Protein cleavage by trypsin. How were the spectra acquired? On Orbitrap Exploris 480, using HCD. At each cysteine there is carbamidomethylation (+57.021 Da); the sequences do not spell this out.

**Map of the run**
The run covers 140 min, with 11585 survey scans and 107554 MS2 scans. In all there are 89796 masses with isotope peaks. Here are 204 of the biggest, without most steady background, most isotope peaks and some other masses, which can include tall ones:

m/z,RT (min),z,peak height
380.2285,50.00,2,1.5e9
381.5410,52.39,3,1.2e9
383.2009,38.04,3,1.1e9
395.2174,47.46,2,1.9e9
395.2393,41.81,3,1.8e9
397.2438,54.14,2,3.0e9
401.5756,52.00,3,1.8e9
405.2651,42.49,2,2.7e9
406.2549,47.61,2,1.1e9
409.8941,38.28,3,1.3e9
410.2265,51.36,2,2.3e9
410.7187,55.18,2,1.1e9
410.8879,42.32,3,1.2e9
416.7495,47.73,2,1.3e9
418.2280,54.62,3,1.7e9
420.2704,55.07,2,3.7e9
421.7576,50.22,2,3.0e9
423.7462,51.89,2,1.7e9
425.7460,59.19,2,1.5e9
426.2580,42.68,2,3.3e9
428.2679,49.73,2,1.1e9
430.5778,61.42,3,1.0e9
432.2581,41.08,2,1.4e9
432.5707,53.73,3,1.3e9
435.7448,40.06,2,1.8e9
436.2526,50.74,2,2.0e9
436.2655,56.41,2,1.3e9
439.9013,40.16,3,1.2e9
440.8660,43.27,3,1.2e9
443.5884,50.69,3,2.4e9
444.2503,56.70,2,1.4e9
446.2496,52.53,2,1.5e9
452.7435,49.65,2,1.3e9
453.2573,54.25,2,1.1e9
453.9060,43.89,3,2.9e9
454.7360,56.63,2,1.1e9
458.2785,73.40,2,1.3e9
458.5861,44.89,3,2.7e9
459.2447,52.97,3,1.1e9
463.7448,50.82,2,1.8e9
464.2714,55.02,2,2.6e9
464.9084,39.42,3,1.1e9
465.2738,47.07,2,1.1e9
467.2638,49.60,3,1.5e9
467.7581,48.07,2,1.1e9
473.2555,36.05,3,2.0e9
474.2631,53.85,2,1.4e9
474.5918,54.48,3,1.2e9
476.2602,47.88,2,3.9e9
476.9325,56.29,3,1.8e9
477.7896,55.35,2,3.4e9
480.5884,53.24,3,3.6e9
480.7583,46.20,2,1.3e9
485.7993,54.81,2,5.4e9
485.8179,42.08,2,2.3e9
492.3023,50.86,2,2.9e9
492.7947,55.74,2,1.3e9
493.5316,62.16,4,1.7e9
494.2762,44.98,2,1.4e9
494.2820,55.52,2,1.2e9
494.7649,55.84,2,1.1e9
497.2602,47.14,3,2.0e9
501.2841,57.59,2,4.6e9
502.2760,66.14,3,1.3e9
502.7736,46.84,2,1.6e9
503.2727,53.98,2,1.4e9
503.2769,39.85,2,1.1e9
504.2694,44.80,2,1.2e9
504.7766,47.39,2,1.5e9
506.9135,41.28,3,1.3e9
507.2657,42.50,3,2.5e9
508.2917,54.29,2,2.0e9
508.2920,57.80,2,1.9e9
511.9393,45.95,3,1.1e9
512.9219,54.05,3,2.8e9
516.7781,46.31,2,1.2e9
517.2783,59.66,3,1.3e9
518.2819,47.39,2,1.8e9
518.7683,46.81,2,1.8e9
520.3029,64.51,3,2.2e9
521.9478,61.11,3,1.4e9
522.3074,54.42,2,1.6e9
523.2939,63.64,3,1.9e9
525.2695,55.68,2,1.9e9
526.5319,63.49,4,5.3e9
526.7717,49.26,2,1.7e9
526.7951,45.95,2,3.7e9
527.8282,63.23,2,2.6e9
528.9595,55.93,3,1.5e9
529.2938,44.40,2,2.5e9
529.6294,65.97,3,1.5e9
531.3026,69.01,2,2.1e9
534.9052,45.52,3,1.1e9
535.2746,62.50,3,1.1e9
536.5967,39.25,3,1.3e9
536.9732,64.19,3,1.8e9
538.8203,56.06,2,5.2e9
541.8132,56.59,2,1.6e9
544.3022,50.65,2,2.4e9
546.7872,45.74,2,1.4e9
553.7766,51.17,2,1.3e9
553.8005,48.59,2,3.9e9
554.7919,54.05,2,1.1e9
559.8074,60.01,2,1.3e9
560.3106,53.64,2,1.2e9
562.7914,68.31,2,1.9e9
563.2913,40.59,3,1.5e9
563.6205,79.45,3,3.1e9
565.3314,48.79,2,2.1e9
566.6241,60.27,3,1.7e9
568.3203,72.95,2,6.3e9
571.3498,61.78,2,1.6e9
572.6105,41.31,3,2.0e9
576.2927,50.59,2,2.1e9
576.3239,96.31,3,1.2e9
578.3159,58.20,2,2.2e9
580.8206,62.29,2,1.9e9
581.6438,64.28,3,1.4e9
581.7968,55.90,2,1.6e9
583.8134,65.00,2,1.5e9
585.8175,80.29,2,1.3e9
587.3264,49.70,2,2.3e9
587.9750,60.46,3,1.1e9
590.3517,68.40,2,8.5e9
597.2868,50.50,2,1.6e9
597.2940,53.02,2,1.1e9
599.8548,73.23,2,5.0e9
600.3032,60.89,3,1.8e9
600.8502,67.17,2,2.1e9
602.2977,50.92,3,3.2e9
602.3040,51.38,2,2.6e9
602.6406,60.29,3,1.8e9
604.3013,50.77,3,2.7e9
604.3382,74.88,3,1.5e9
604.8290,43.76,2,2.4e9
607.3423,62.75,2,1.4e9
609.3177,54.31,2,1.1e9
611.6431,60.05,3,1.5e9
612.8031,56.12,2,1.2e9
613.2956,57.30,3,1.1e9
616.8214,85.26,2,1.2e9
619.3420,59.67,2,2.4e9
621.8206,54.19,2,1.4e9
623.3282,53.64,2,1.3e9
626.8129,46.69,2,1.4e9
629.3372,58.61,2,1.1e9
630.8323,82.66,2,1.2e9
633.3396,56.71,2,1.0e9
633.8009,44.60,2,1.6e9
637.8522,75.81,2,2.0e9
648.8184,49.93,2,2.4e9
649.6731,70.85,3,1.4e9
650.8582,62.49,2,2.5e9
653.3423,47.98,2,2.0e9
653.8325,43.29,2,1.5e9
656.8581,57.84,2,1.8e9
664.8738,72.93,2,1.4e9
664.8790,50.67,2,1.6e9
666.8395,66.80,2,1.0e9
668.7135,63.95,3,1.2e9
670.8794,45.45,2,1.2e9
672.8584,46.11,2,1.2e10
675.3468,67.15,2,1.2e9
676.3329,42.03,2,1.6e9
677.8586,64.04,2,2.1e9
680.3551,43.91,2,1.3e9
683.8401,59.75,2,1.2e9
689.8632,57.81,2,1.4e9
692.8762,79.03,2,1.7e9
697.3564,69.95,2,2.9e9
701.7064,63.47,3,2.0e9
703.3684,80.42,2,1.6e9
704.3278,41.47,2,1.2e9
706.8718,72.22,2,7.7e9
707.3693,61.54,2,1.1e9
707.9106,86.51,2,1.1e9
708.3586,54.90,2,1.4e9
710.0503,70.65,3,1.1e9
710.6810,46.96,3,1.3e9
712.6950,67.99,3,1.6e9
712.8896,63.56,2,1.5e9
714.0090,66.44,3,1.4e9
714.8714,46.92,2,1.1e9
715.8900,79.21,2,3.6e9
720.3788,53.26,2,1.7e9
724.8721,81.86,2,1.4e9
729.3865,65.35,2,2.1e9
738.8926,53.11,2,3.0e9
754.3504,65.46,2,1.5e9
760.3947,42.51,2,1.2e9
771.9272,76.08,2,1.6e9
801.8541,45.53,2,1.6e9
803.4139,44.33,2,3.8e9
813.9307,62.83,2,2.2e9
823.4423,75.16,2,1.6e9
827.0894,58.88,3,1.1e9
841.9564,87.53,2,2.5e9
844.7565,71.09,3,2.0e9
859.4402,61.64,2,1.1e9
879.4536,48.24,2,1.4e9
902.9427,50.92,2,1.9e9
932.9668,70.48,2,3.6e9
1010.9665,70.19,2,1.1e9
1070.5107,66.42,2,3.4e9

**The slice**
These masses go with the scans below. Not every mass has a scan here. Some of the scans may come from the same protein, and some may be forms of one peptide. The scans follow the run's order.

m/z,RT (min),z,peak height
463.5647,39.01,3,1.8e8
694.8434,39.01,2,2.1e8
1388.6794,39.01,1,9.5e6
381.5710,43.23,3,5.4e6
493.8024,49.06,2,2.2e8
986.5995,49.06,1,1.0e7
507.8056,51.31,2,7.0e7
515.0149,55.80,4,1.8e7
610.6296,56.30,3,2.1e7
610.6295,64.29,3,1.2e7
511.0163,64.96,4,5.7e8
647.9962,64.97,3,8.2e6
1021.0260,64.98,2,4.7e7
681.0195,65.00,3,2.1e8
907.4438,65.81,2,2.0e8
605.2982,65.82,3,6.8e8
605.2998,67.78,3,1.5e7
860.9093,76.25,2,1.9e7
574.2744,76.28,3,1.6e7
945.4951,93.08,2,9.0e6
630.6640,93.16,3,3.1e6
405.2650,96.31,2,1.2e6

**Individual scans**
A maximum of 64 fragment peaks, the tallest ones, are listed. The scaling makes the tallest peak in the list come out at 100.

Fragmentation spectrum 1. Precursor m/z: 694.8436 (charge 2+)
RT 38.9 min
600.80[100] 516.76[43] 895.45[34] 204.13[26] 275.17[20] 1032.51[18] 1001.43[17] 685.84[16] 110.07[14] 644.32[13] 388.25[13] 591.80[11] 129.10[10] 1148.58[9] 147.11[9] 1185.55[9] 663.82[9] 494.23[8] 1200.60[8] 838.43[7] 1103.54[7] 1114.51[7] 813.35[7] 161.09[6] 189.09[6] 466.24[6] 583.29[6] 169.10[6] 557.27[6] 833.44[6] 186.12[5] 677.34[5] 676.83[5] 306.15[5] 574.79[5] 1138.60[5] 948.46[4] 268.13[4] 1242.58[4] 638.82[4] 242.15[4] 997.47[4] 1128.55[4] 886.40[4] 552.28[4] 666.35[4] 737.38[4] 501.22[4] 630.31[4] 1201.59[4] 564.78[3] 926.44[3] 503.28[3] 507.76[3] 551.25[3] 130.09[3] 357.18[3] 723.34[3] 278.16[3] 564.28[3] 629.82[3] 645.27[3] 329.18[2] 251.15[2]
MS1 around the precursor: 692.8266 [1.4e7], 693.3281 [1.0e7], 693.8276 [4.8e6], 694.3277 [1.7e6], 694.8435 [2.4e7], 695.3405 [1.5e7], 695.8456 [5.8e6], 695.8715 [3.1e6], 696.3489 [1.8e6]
Possible sequences: {"TSPAHGTAYDIAGK": "99%"}
From: 4-hydroxythreonine-4-phosphate dehydrogenase PdxA (pdxA, A0A415A8P8, Bacteroides intestinalis)
Identified fragments:
immonium H	110.07
y1-H2O	129.10
y1-NH3	130.09
y1	147.11
a2	161.09
internal-PA	169.10
y2-H2O	186.12
b2	189.09
y2	204.13
internal-IAG	242.15
b3-H2O	268.13
y3	275.17
internal-PAH	306.15
a4	329.18
b4	357.18
y4	388.25
a5	466.24
b5	494.23
b10^2+	501.22
y5	503.28
y10-H2O^2+	507.76
y10^2+	516.76
b6	551.25
y11^2+	552.28
y12-H2O^2+	591.80
y12^2+	600.80
y13^2+	644.32
y6	666.35
p-H2O^2+	685.84
b8	723.34
y7	737.38
y8	838.43
b9	886.40
y9	895.45
b10	1001.43
y10	1032.51
y11	1103.54
b11	1114.51
b12	1185.55
y12	1200.60
b13	1242.58

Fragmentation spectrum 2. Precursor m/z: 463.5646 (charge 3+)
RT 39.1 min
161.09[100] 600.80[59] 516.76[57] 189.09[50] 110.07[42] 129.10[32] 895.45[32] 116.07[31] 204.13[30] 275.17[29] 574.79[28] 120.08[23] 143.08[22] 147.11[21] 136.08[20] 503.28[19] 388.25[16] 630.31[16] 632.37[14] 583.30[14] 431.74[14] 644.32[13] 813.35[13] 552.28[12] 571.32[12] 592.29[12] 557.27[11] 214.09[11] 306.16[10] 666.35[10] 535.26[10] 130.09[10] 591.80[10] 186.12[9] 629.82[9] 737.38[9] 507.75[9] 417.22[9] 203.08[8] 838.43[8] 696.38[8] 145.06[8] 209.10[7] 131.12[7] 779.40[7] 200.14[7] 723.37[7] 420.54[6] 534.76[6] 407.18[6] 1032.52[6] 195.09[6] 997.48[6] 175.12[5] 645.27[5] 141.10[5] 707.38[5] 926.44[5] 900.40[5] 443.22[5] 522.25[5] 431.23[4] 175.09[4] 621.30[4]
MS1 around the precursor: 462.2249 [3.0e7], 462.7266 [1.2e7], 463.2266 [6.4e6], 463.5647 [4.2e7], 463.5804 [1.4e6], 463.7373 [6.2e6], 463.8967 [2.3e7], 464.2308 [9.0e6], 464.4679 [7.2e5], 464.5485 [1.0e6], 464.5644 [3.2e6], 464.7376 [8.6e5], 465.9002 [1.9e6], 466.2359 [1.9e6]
Same neutral mass as scan 1, at another charge and at about the same time. The peaks in common include scan 1's y6, y7, y8, y9, y10^2+, y11^2+, y12^2+ and y13^2+.
Possible sequences: {"TSPAHGTAYDIAGK": "99%"}
From: 4-hydroxythreonine-4-phosphate dehydrogenase PdxA (pdxA, A0A415A8P8, Bacteroides intestinalis)
Identified fragments:
immonium H	110.07
y1-H2O	129.10
y1-NH3	130.09
immonium Y	136.08
y1	147.11
a2	161.09
y2-H2O	186.12
b2	189.09
internal-HG	195.09
y2	204.13
internal-AH	209.10
y3	275.17
internal-PAH	306.16
y4	388.25
y5	503.28
y10-H2O^2+	507.75
y10^2+	516.76
internal-PAHGTA	535.26
y11^2+	552.28
y12-NH3^2+	592.29
y12^2+	600.80
y13^2+	644.32
y6	666.35
y7	737.38
y8	838.43
y9	895.45

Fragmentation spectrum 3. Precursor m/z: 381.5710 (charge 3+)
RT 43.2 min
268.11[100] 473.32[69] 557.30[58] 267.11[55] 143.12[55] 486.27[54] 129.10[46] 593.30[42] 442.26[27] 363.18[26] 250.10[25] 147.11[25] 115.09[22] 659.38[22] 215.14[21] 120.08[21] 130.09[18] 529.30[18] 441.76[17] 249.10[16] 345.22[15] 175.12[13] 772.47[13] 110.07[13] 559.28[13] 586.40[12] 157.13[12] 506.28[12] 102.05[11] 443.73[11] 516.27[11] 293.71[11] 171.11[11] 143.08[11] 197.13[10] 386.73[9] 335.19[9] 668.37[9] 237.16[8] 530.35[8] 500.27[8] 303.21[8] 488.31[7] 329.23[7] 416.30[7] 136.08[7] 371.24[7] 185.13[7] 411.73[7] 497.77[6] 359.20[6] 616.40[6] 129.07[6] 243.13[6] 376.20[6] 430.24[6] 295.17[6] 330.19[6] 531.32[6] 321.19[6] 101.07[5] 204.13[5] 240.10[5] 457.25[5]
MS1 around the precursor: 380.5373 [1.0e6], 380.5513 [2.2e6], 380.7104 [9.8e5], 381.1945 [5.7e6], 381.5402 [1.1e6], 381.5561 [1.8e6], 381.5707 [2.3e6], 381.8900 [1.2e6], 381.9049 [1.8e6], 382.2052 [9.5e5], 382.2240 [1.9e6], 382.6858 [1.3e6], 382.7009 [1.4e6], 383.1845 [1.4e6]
Possible sequences: {"RTLDALGLRK": "99%"}
From: Large ribosomal subunit protein uL30 (rpmD, A0A139L2S0, Bacteroides intestinalis)
Identified fragments:
y1-H2O	129.10
y1-NH3	130.09
y1	147.11
y4^2+	237.16
y5^2+	293.71
y2	303.21
y6^2+	329.23
b3	371.24
y7^2+	386.73
y3	416.30
y4	473.32
b4	486.27
b5	557.30
y5	586.40
y7	772.47

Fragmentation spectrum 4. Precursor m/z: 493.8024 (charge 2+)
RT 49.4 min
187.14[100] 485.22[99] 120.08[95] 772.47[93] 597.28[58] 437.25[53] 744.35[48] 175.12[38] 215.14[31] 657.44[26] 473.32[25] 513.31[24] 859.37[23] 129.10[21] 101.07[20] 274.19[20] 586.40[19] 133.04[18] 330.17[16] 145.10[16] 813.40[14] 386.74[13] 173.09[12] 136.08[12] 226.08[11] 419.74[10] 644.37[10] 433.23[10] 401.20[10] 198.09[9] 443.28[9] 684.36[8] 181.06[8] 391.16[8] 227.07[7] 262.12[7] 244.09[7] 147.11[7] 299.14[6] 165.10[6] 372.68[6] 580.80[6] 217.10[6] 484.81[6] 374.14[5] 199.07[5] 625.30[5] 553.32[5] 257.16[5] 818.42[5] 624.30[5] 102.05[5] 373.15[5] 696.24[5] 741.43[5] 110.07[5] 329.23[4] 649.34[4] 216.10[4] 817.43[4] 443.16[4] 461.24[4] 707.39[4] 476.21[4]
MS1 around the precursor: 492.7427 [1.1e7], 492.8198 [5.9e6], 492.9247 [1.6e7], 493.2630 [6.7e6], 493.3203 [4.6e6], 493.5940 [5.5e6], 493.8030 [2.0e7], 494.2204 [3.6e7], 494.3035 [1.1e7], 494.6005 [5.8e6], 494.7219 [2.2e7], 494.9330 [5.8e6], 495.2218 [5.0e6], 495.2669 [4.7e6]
Relative to scan 3, the neutral mass is about 156.10 Da lighter. Recurring here: that scan's y1, y4, y5, y6^2+, y7 and y7^2+. Moved by the same mass: scan 3's b3 to 215.14 (b2 here), b4 to 330.17 (b3 here), b5 to 401.20 (b4 here).
Possible sequences: {"TLDALGLRK": "99%"}
From: Large ribosomal subunit protein uL30 (rpmD, A0A139L2S0, Bacteroides intestinalis)
Identified fragments:
y1-H2O	129.10
y1	147.11
a2	187.14
b2	215.14
y6^2+	329.23
b3	330.17
y7^2+	386.74
b4	401.20
y8^2+	443.28
y4	473.32
y5	586.40
y6	657.44
y7	772.47
Probable second peptide in the scan: QDFCYVR, charge 2, m/z 494.22; its peaks: y1 175.12, b2 244.09, y2 274.19, b3 391.16, y3 437.25, y4 597.28, y5 744.35, y6 859.37

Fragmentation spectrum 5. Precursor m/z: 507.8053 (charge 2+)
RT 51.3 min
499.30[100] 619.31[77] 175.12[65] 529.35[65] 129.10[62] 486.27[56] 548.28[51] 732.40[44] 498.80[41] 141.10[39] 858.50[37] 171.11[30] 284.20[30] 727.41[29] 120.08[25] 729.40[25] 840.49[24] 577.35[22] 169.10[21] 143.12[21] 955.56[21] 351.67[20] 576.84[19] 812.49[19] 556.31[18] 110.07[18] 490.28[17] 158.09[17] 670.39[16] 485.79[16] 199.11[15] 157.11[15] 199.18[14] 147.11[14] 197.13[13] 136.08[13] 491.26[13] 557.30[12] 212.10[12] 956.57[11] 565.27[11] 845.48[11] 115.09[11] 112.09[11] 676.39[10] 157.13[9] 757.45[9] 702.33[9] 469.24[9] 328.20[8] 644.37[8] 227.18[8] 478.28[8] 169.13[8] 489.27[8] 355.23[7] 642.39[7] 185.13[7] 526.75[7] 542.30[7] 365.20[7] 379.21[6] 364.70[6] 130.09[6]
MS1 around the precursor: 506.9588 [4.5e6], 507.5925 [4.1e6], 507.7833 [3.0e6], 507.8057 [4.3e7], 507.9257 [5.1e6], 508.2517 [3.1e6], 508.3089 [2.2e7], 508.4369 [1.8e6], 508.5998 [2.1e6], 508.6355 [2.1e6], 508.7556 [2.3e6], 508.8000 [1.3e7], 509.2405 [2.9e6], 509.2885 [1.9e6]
Compared with scan 3, the neutral mass is about 128.10 Da lighter. Shared peaks include that scan's b4 and b5. Shifted by that mass: that scan's y2 to 175.12 (y1 here), y7 to 644.37 (y6 here).
Possible sequences: {"RTLDALGLR": "99%"}
From: Large ribosomal subunit protein uL30 (rpmD, A0A139L2S0, Bacteroides intestinalis)
Identified fragments:
immonium R-NH3	112.09
y1-H2O	157.11
y1-NH3	158.09
y1	175.12
y3-NH3	328.20
internal-ALGL	355.23
b4-NH3	469.24
b4	486.27
p-H2O^2+	498.80
p-NH3^2+	499.30
y5	529.35
b5	557.30
a6	642.39
y6	644.37
b6	670.39
b7	727.41
y7	757.45
a8	812.49
b8	840.49
y8	858.50
Probable second peptide in the scan: GIILAGGSATR, charge 2, m/z 508.30; its peaks: b2 171.11, b3 284.20, y5 491.26, y6 548.28, y7 619.31, y8 732.40, y9 845.48

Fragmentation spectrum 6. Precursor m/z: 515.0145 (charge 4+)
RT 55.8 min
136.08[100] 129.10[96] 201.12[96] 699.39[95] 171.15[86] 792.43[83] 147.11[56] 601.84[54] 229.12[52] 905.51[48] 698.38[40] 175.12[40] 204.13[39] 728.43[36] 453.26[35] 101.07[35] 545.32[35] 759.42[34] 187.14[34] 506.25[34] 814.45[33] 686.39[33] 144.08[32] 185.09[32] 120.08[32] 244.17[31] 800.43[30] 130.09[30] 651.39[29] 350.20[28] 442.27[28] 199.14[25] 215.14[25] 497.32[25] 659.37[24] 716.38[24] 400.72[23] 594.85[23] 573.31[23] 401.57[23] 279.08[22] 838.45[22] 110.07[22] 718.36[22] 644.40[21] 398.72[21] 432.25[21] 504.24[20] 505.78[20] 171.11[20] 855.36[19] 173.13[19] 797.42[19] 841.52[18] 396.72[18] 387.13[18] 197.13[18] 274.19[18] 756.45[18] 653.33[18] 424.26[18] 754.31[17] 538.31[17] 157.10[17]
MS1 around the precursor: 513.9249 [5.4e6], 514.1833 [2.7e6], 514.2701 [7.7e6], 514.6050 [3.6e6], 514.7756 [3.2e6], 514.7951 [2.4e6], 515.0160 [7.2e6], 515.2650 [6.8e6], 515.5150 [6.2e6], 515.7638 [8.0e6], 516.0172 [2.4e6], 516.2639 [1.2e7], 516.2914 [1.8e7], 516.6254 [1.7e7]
Possible sequences: {"VVEHECTPSILGM[+15.9949]VDKVK": "90%"}
From: Large ribosomal subunit protein uL30 (rpmD, A0A139L2S0, Bacteroides intestinalis)
Identified fragments:
immonium H	110.07
y1-H2O	129.10
y1-NH3	130.09
y1	147.11
a2	171.15
b2	199.14
y7^2+	396.72
y11^3+	401.57
internal-VDKV	442.27
y8^2+	453.26
y11^2+	601.84
y17^3+	653.33
y7-CH4SO	728.43
y7	792.43
b7	855.36
y8	905.51

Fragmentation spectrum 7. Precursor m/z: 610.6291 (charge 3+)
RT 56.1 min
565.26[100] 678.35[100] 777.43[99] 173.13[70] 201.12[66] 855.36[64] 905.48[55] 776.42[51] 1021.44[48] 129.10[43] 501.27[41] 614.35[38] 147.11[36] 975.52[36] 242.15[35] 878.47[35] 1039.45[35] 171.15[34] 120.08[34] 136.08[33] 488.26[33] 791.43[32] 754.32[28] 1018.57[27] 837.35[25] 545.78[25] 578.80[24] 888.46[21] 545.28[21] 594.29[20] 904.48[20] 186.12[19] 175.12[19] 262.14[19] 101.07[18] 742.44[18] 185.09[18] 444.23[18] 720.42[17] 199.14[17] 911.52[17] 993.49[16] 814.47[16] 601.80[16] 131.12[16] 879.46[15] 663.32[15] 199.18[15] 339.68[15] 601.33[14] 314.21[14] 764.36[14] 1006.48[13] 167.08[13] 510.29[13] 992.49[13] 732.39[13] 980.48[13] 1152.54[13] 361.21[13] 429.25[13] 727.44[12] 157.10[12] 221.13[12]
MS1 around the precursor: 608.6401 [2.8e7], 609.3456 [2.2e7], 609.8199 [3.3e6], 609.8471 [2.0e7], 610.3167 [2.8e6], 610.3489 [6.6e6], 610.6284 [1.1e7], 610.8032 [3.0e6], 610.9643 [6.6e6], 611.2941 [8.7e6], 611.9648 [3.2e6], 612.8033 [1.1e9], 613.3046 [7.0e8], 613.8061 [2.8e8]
Compared with scan 6, this peptide measures about 227.16 Da lighter. Shared peaks include that scan's b2, b7 and y1. Shifted by that mass, divided by the ion's charge: scan 6's y7 to 565.26 (y5 here), y8 to 678.35 (y6 here), y8^2+ to 339.68 (y6^2+ here), y11^2+ to 488.26 (y9^2+ here).
Possible sequences: {"VVEHECTPSILGM[+15.9949]VDK": "99%"}
From: Large ribosomal subunit protein uL30 (rpmD, A0A139L2S0, Bacteroides intestinalis)
Identified fragments:
y1-H2O	129.10
y1	147.11
a2	171.15
b2	199.14
y2	262.14
internal-SIL	314.21
y6^2+	339.68
y3	361.21
y9^2+	488.26
y5-CH4SO	501.27
y5	565.26
b5	594.29
y6-CH4SO	614.35
y6	678.35
b6	754.32
y7	791.43
y8-CH4SO	814.47
b7-H2O	837.35
b7	855.36
y8	878.47
y9-CH4SO	911.52
y9	975.52
b9-H2O	1021.44
b9	1039.45
b10	1152.54

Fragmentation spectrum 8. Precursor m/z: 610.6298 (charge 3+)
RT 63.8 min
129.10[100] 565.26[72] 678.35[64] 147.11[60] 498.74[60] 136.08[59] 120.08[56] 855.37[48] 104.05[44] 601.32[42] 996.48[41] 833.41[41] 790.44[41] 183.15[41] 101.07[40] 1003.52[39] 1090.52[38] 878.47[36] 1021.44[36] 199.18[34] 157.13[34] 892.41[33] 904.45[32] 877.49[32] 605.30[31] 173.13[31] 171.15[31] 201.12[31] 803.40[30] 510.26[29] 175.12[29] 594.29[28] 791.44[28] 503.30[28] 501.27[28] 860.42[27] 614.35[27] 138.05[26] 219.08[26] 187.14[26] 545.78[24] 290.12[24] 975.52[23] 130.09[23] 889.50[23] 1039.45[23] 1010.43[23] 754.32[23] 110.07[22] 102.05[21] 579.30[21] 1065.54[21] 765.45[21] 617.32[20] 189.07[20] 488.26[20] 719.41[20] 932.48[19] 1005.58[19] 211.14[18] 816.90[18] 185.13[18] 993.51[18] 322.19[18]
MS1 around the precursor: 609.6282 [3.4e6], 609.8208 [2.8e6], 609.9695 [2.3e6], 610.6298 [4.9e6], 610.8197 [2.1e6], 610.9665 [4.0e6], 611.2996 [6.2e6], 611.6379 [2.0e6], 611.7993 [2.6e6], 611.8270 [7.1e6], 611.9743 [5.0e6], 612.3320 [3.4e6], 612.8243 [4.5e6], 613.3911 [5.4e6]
The same precursor as scan 7, but 8 min later. Shared peaks include that scan's b9, y1, y5, y6, y7, y8, y9 and y9^2+.
Possible sequences: {"VVEHECTPSILGM[+15.9949]VDK": "99%"}
From: Large ribosomal subunit protein uL30 (rpmD, A0A139L2S0, Bacteroides intestinalis)
Identified fragments:
immonium E	102.05
immonium M	104.05
immonium H	110.07
y1-H2O	129.10
y1-NH3	130.09
y1	147.11
a2	171.15
y9^2+	488.26
y5-CH4SO	501.27
y5	565.26
b5	594.29
y6-CH4SO	614.35
y6	678.35
b6	754.32
y7	791.44
b7	855.37
y8	878.47
y9	975.52
b9-H2O	1021.44
b9	1039.45
Probable second peptide in the scan: AM[+15.9949]AVEVPADFR, charge 2, m/z 611.30; its peaks: y1 175.12, b2 219.08, b3 290.12, y2 322.19, y5 605.30, y7 833.41, y8 932.48, y9 1003.52

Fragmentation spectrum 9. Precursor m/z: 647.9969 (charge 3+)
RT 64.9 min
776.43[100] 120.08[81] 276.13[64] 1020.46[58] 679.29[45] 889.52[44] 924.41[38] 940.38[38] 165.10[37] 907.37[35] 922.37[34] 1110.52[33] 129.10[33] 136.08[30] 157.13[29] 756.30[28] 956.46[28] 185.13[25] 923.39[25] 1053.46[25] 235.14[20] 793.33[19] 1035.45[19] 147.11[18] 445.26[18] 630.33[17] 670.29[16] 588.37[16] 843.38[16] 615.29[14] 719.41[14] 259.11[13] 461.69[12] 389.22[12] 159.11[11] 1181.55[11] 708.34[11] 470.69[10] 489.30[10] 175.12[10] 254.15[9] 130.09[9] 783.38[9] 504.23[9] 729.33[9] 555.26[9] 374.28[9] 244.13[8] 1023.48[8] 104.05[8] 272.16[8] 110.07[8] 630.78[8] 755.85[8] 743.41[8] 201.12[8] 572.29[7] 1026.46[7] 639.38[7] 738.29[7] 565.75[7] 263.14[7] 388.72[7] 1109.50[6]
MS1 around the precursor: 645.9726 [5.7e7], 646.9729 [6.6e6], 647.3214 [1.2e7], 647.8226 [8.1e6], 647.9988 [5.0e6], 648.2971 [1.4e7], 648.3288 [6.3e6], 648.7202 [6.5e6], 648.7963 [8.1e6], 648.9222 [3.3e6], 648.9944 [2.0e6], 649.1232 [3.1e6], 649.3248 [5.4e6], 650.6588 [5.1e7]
Possible sequences: {"VEHECTPSILGMVDKVK": "99%"}
From: Large ribosomal subunit protein uL30 (rpmD, A0A139L2S0, Bacteroides intestinalis)
Identified fragments:
immonium M	104.05
immonium H	110.07
y1-H2O	129.10
y1-NH3	130.09
y1	147.11
a2	201.12
y3	374.28
y7^2+	388.72
y8^2+	445.26
b8-H2O^2+	461.69
b8^2+	470.69
y4	489.30
y5	588.37
y6	719.41
b6-H2O	738.29
b6	756.30
y7	776.43
y8	889.52
b8-H2O	922.37
b8	940.38
b9-H2O	1035.45
b9	1053.46

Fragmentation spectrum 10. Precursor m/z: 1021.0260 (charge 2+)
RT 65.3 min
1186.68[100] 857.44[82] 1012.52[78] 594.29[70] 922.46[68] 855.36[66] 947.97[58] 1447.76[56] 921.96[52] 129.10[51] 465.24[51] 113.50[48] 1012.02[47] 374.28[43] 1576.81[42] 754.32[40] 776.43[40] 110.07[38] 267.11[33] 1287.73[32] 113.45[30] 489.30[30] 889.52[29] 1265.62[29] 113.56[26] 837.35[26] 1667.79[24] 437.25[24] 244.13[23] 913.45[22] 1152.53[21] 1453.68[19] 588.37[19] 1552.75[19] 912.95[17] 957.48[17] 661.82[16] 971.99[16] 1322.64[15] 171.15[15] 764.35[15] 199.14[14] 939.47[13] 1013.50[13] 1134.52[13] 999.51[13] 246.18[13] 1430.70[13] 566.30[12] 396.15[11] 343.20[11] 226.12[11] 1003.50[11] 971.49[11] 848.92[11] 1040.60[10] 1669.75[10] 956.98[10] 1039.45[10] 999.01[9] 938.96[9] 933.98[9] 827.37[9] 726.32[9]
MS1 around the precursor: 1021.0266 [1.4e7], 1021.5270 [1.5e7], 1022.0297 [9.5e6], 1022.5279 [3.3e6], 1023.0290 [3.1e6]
Compared with scan 6, the neutral mass is about 15.99 Da lighter. The peaks in common include that scan's b2 and b7. Shifted by that mass: that scan's y7 to 776.43, y8 to 889.52.
Possible sequences: {"VVEHECTPSILGMVDKVK": "99%"}
From: Large ribosomal subunit protein uL30 (rpmD, A0A139L2S0, Bacteroides intestinalis)
Identified fragments:
immonium H	110.07
y1-H2O	129.10
a2	171.15
b2	199.14
internal-DK	244.13
y2	246.18
internal-EH	267.11
internal-VDK	343.20
y3	374.28
internal-EHE	396.15
a4	437.25
b4	465.24
y4	489.30
a5	566.30
y5	588.37
b5	594.29
b12^2+	661.82
a6	726.32
b6	754.32
y7	776.43
a7	827.37
b7-H2O	837.35
y15-NH3^2+	848.92
b7	855.36
y15^2+	857.44
y8	889.52
y16-H2O^2+	912.95
y16-H2O^2+ M+1	913.45
y16^2+	921.96
y16^2+ M+1	922.46
b17-H2O^2+	938.96
b17-NH3^2+	939.47
b17^2+	947.97
y17^2+	971.49
y17^2+ M+1	971.99
p-H2O^2+	1012.02
p-NH3^2+	1012.52
b9	1039.45
b10-H2O	1134.52
b10	1152.53
y11	1186.68
b11	1265.62
y12	1287.73
b12	1322.64
y13	1447.76
b13	1453.68
b14	1552.75
y14	1576.81
b15	1667.79

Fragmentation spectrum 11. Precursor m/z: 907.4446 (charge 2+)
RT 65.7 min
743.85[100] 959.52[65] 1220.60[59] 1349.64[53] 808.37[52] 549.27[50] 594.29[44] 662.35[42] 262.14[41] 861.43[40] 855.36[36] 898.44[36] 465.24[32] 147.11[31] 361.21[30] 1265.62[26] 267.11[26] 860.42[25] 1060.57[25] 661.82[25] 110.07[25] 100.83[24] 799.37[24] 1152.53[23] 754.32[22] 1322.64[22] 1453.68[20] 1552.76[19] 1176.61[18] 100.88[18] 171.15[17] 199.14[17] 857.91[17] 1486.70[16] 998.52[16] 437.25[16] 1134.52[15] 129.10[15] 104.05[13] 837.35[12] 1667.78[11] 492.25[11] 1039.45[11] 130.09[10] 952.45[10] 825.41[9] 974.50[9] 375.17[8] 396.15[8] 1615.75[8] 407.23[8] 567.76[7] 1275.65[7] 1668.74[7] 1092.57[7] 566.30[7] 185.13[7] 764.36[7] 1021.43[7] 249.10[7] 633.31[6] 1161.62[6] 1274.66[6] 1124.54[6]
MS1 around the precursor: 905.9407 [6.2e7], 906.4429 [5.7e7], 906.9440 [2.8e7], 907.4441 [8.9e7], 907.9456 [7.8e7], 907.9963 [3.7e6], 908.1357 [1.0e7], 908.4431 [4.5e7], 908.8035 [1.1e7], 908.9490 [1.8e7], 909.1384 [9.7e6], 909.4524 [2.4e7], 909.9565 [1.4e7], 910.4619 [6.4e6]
Against scan 7, the neutral mass is about 15.99 Da lighter. Shared peaks include that scan's b5, b6, b7, b9, b10, y1, y2 and y3. Shifted by that mass: that scan's y5 to 549.27, y6 to 662.35, y9 to 959.52.
Possible sequences: {"VVEHECTPSILGMVDK": "99%"}
From: Large ribosomal subunit protein uL30 (rpmD, A0A139L2S0, Bacteroides intestinalis)
Identified fragments:
immonium M	104.05
immonium H	110.07
y1-H2O	129.10
y1-NH3	130.09
y1	147.11
a2	171.15
b2	199.14
internal-EH-H2O	249.10
y2	262.14
internal-EH	267.11
y3	361.21
internal-EHE	396.15
a4	437.25
b4	465.24
y4	492.25
y5	549.27
b10-H2O^2+	567.76
b5	594.29
b11^2+	633.31
b12^2+	661.82
y6	662.35
y13^2+	743.85
b6	754.32
y14-H2O^2+	799.37
y14^2+	808.37
b7-H2O	837.35
b7	855.36
y15^2+	857.91
p-H2O^2+	898.44
y9	959.52
b9	1039.45
y10	1060.57
a10	1124.54
b10-H2O	1134.52
b10	1152.53
y11	1220.60
b11	1265.62
b12	1322.64
y12	1349.64
b13	1453.68
y13	1486.70
b14	1552.76
y14	1615.75
b15	1667.78

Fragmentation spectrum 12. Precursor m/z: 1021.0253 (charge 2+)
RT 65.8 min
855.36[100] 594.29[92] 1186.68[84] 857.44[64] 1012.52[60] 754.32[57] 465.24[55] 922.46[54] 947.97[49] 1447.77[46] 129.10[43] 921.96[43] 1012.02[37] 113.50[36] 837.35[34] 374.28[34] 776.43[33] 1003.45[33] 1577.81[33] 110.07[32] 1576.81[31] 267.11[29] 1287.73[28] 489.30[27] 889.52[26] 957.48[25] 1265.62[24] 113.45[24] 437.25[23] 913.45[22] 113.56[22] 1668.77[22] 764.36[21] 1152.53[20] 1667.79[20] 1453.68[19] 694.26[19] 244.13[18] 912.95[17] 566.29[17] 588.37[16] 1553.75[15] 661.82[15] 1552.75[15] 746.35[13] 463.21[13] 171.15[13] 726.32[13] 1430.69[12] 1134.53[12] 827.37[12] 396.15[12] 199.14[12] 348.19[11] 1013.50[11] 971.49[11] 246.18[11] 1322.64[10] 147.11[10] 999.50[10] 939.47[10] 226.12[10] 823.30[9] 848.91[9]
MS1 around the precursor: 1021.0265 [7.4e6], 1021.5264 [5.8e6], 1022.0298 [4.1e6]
Same precursor as scan 10 and at about the same time. Shared peaks include scan 10's y8, y11, y12, y13, y14, y15^2+, y16^2+ and y17^2+.
Possible sequences: {"VVEHECTPSILGMVDKVK": "99%"}
From: Large ribosomal subunit protein uL30 (rpmD, A0A139L2S0, Bacteroides intestinalis)
Identified fragments:
immonium H	110.07
y1-H2O	129.10
y1	147.11
a2	171.15
b2	199.14
internal-DK	244.13
y2	246.18
internal-EH	267.11
y3	374.28
internal-EHE	396.15
a4	437.25
b4	465.24
y4	489.30
a5	566.29
y5	588.37
b5	594.29
b12^2+	661.82
a6	726.32
b6	754.32
y7	776.43
a7	827.37
b7-H2O	837.35
b7	855.36
y15^2+	857.44
y8	889.52
y16-H2O^2+	912.95
y16-NH3^2+	913.45
y16^2+	921.96
y16^2+ M+1	922.46
b17-NH3^2+	939.47
b17^2+	947.97
y17^2+	971.49
p-H2O^2+	1012.02
p-NH3^2+	1012.52
b10-H2O	1134.53
b10	1152.53
y11	1186.68
b11	1265.62
y12	1287.73
b12	1322.64
y13	1447.77
b13	1453.68
b14	1552.75
b14 M+1	1553.75
y14	1576.81
y14 M+1	1577.81
b15	1667.79

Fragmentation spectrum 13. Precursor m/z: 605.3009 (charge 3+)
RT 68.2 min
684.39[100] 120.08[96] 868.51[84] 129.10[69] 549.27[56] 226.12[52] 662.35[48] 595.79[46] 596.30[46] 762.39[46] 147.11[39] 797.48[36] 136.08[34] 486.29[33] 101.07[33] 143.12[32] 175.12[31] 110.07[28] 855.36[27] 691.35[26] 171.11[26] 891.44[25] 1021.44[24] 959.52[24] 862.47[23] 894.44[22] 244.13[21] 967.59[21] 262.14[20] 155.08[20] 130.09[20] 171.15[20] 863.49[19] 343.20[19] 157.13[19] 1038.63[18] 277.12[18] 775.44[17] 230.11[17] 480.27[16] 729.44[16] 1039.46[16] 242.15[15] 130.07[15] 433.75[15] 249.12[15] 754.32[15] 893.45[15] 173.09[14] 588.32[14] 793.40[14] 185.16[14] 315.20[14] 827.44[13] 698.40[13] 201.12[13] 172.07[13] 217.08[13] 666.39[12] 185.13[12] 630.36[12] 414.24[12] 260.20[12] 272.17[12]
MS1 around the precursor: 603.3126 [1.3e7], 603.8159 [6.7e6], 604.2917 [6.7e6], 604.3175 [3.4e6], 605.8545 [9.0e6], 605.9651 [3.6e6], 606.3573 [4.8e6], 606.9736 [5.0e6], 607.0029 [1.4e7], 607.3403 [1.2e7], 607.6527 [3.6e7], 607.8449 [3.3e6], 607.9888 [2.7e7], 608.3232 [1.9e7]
Same neutral mass as scan 11, in a different charge state, but 2 min later. The peaks in common include scan 11's b6, b7, b9, y1, y2, y5, y6 and y9.
Possible sequences: {"VVEHECTPSILGMVDK": "99%"}
From: Large ribosomal subunit protein uL30 (rpmD, A0A139L2S0, Bacteroides intestinalis)
Identified fragments:
immonium H	110.07
y1-H2O	129.10
y1-NH3	130.09
y1	147.11
a2	171.15
y2-H2O	244.13
y2	262.14
y3-H2O	343.20
y9^2+	480.27
y5	549.27
y6	662.35
b6	754.32
y7	775.44
b7	855.36
y8	862.47
y9	959.52
b9-H2O	1021.44
b9	1039.46
Probable second peptide in the scan: ATAVALPTPEIK, charge 2, m/z 605.85; its peaks: b2 173.09, y2 260.20, y4 486.29, y6 684.39, y7 797.48, y8 868.51

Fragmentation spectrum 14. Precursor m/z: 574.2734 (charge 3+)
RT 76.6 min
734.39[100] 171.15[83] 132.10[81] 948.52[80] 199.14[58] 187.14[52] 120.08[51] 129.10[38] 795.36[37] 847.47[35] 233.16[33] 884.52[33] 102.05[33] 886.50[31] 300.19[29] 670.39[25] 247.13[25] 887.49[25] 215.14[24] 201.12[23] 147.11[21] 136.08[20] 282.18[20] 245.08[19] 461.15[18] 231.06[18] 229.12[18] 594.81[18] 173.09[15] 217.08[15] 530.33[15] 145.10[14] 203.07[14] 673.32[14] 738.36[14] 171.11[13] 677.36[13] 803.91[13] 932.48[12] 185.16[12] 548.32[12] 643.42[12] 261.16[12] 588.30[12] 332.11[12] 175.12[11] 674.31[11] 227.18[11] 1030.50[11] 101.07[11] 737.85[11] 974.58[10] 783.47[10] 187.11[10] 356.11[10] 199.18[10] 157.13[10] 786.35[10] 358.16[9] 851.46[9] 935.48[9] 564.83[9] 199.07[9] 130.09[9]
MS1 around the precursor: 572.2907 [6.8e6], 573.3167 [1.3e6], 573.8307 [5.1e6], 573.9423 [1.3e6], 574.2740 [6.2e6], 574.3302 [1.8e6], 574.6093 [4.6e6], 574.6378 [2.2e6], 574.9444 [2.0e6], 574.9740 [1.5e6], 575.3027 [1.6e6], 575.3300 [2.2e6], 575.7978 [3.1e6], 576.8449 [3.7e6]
Possible sequences: {"DDSDKLKLDSVEEDL": "90%"}
From: 4-hydroxythreonine-4-phosphate dehydrogenase PdxA (pdxA, A0A415A8P8, Bacteroides intestinalis)
Identified fragments:
immonium E	102.05
y1	132.10
a2	203.07
y2-H2O	229.12
b2	231.06
y2	247.13
y3-H2O	358.16
b12^2+	673.32
b13^2+	737.85
b14-H2O^2+	786.35
b14^2+	795.36
b9	1030.50
Probable second peptide in the scan: VVTLGEIM[+15.9949]LR, charge 2, m/z 573.83; its peaks: y1 175.12, b2 199.14, b3 300.19, y4 548.32, y5 677.36, y6 734.39, y7 847.47, y8 948.52

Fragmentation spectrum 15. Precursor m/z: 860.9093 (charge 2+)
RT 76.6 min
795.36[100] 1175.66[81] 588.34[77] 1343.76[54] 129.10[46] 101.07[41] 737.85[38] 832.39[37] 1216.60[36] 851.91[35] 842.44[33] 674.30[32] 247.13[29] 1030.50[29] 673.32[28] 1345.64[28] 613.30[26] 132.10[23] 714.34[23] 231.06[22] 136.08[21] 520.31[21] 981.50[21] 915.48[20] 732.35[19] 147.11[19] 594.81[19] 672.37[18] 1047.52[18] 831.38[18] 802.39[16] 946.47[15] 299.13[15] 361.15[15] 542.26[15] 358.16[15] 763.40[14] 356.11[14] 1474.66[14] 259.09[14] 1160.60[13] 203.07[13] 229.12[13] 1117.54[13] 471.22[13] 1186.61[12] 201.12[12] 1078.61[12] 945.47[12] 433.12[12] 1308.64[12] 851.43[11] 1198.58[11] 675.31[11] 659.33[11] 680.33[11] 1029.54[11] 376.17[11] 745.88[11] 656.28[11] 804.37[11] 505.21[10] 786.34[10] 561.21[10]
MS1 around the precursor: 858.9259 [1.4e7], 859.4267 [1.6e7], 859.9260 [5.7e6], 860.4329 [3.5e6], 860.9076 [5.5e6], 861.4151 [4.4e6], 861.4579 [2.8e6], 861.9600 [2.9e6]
Same neutral mass as scan 14, in a different charge state and at about the same time. Shared peaks include that scan's b2, b9, b12^2+, b13^2+, b14^2+, y1 and y2.
Possible sequences: {"DDSDKLKLDSVEEDL": "99%"}
From: 4-hydroxythreonine-4-phosphate dehydrogenase PdxA (pdxA, A0A415A8P8, Bacteroides intestinalis)
Identified fragments:
y1	132.10
a2	203.07
y2-H2O	229.12
b2	231.06
y2	247.13
internal-EE	259.09
y3-H2O	358.16
y3	376.17
b4	433.12
y4	505.21
b5	561.21
b6-H2O	656.28
b12^2+	673.32
b6	674.30
b13^2+	737.85
y13^2+	745.88
b14^2+	795.36
b7	802.39
p-H2O^2+	851.91
b8	915.48
b9	1030.50
y9	1047.52
b10	1117.54
y10	1160.60
b11	1216.60
b12	1345.64

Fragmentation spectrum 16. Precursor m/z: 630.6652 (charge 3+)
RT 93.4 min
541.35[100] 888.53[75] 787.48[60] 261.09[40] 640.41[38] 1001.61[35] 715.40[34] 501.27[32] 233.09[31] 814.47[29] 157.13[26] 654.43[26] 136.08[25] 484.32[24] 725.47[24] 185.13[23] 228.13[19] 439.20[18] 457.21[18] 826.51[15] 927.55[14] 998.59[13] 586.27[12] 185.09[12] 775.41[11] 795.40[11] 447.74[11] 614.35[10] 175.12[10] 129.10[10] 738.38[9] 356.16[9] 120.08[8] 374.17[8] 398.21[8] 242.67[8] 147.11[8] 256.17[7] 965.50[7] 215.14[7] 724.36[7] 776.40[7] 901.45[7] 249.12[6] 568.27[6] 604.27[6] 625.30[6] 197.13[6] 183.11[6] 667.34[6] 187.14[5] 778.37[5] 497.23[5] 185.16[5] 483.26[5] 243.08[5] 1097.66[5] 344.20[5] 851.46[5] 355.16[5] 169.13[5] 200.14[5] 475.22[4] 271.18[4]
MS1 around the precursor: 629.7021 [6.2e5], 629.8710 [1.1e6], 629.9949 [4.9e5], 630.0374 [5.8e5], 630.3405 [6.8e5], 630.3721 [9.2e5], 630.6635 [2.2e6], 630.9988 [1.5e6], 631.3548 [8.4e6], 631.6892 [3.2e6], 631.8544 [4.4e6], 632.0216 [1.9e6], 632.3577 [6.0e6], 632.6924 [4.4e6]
Possible sequences: {"ALAMDEGVNYTAGLPVIR": "85%"}
From: 4-hydroxythreonine-4-phosphate dehydrogenase PdxA (pdxA, A0A415A8P8, Bacteroides intestinalis)
Identified fragments:
immonium Y	136.08
a2	157.13
y1	175.12
b2	185.13
y4^2+	242.67
b3	256.17
y2-NH3	271.18
y4	484.32
y6	654.43
y7	725.47
y8	826.51
Probable second peptide in the scan: INPADNVAVAIVTLPAGEK, charge 3, m/z 631.35; its peaks: y1 147.11, b2 228.13, y5 501.27, y6 614.35, b6 625.30, y7 715.40, b7 724.36, b8 795.40, y8 814.47, y9 927.55, b10 965.50, y10 998.59, y11 1097.66

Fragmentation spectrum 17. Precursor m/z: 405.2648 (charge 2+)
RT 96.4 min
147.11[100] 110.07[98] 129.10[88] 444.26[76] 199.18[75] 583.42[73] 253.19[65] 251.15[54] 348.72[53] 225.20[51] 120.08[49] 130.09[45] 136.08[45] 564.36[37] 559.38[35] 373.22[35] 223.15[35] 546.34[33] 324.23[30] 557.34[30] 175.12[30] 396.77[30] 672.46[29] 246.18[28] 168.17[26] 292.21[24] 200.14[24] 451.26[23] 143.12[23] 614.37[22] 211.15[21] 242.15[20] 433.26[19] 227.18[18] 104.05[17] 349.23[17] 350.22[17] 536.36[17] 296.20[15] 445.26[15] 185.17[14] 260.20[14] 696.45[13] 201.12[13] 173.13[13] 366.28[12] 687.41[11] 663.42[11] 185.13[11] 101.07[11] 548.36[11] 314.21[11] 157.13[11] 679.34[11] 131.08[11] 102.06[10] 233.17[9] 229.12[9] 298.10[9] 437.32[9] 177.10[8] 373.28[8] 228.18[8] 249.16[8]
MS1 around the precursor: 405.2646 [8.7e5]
Possible sequences: {"HLVTIVK": "98%"}
From: Large ribosomal subunit protein uL30 (rpmD, A0A139L2S0, Bacteroides intestinalis)
Identified fragments:
immonium H	110.07
y1-H2O	129.10
y1-NH3	130.09
y1	147.11
a2	223.15
y2	246.18
b2	251.15
internal-LVT-H2O	296.20
internal-LVT	314.21
b3	350.22
b4-H2O	433.26
b4	451.26
b5-H2O	546.34
y5	559.38
b6	663.42
y6	672.46

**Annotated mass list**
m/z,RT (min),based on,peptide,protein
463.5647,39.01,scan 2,TSPAHGTAYDIAGK,pdxA
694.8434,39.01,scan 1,TSPAHGTAYDIAGK,pdxA
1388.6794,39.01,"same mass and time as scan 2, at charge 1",TSPAHGTAYDIAGK,pdxA
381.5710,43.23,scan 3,RTLDALGLRK,rpmD
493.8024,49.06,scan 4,TLDALGLRK,rpmD
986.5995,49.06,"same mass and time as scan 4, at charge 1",TLDALGLRK,rpmD
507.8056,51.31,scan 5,RTLDALGLR,rpmD
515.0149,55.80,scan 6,VVEHECTPSILGM[+15.9949]VDKVK,rpmD
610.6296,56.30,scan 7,VVEHECTPSILGM[+15.9949]VDK,rpmD
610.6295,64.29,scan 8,VVEHECTPSILGM[+15.9949]VDK,rpmD
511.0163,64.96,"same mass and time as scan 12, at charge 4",VVEHECTPSILGMVDKVK,rpmD
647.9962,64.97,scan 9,VEHECTPSILGMVDKVK,rpmD
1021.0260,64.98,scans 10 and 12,VVEHECTPSILGMVDKVK,rpmD
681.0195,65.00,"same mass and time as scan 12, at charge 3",VVEHECTPSILGMVDKVK,rpmD
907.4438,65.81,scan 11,VVEHECTPSILGMVDK,rpmD
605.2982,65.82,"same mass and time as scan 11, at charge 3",VVEHECTPSILGMVDK,rpmD
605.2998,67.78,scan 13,VVEHECTPSILGMVDK,rpmD
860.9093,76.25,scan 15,DDSDKLKLDSVEEDL,pdxA
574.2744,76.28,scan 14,DDSDKLKLDSVEEDL,pdxA
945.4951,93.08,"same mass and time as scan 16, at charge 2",ALAMDEGVNYTAGLPVIR,pdxA
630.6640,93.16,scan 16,ALAMDEGVNYTAGLPVIR,pdxA
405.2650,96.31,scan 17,HLVTIVK,rpmD

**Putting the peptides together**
- Scans 1, 2, 14, 15 and 16: 3 peptides of 4-hydroxythreonine-4-phosphate dehydrogenase PdxA (pdxA, A0A415A8P8, Bacteroides intestinalis). These scans cover residues 278-309 and 351-365 of its 365 residues.
- Scans 3, 4, 5, 6, 7, 8, 9, 10, 11, 12, 13 and 17: 7 peptides of Large ribosomal subunit protein uL30 (rpmD, A0A139L2S0, Bacteroides intestinalis). These scans cover residues 32-41 and 45-69 of its 69 residues.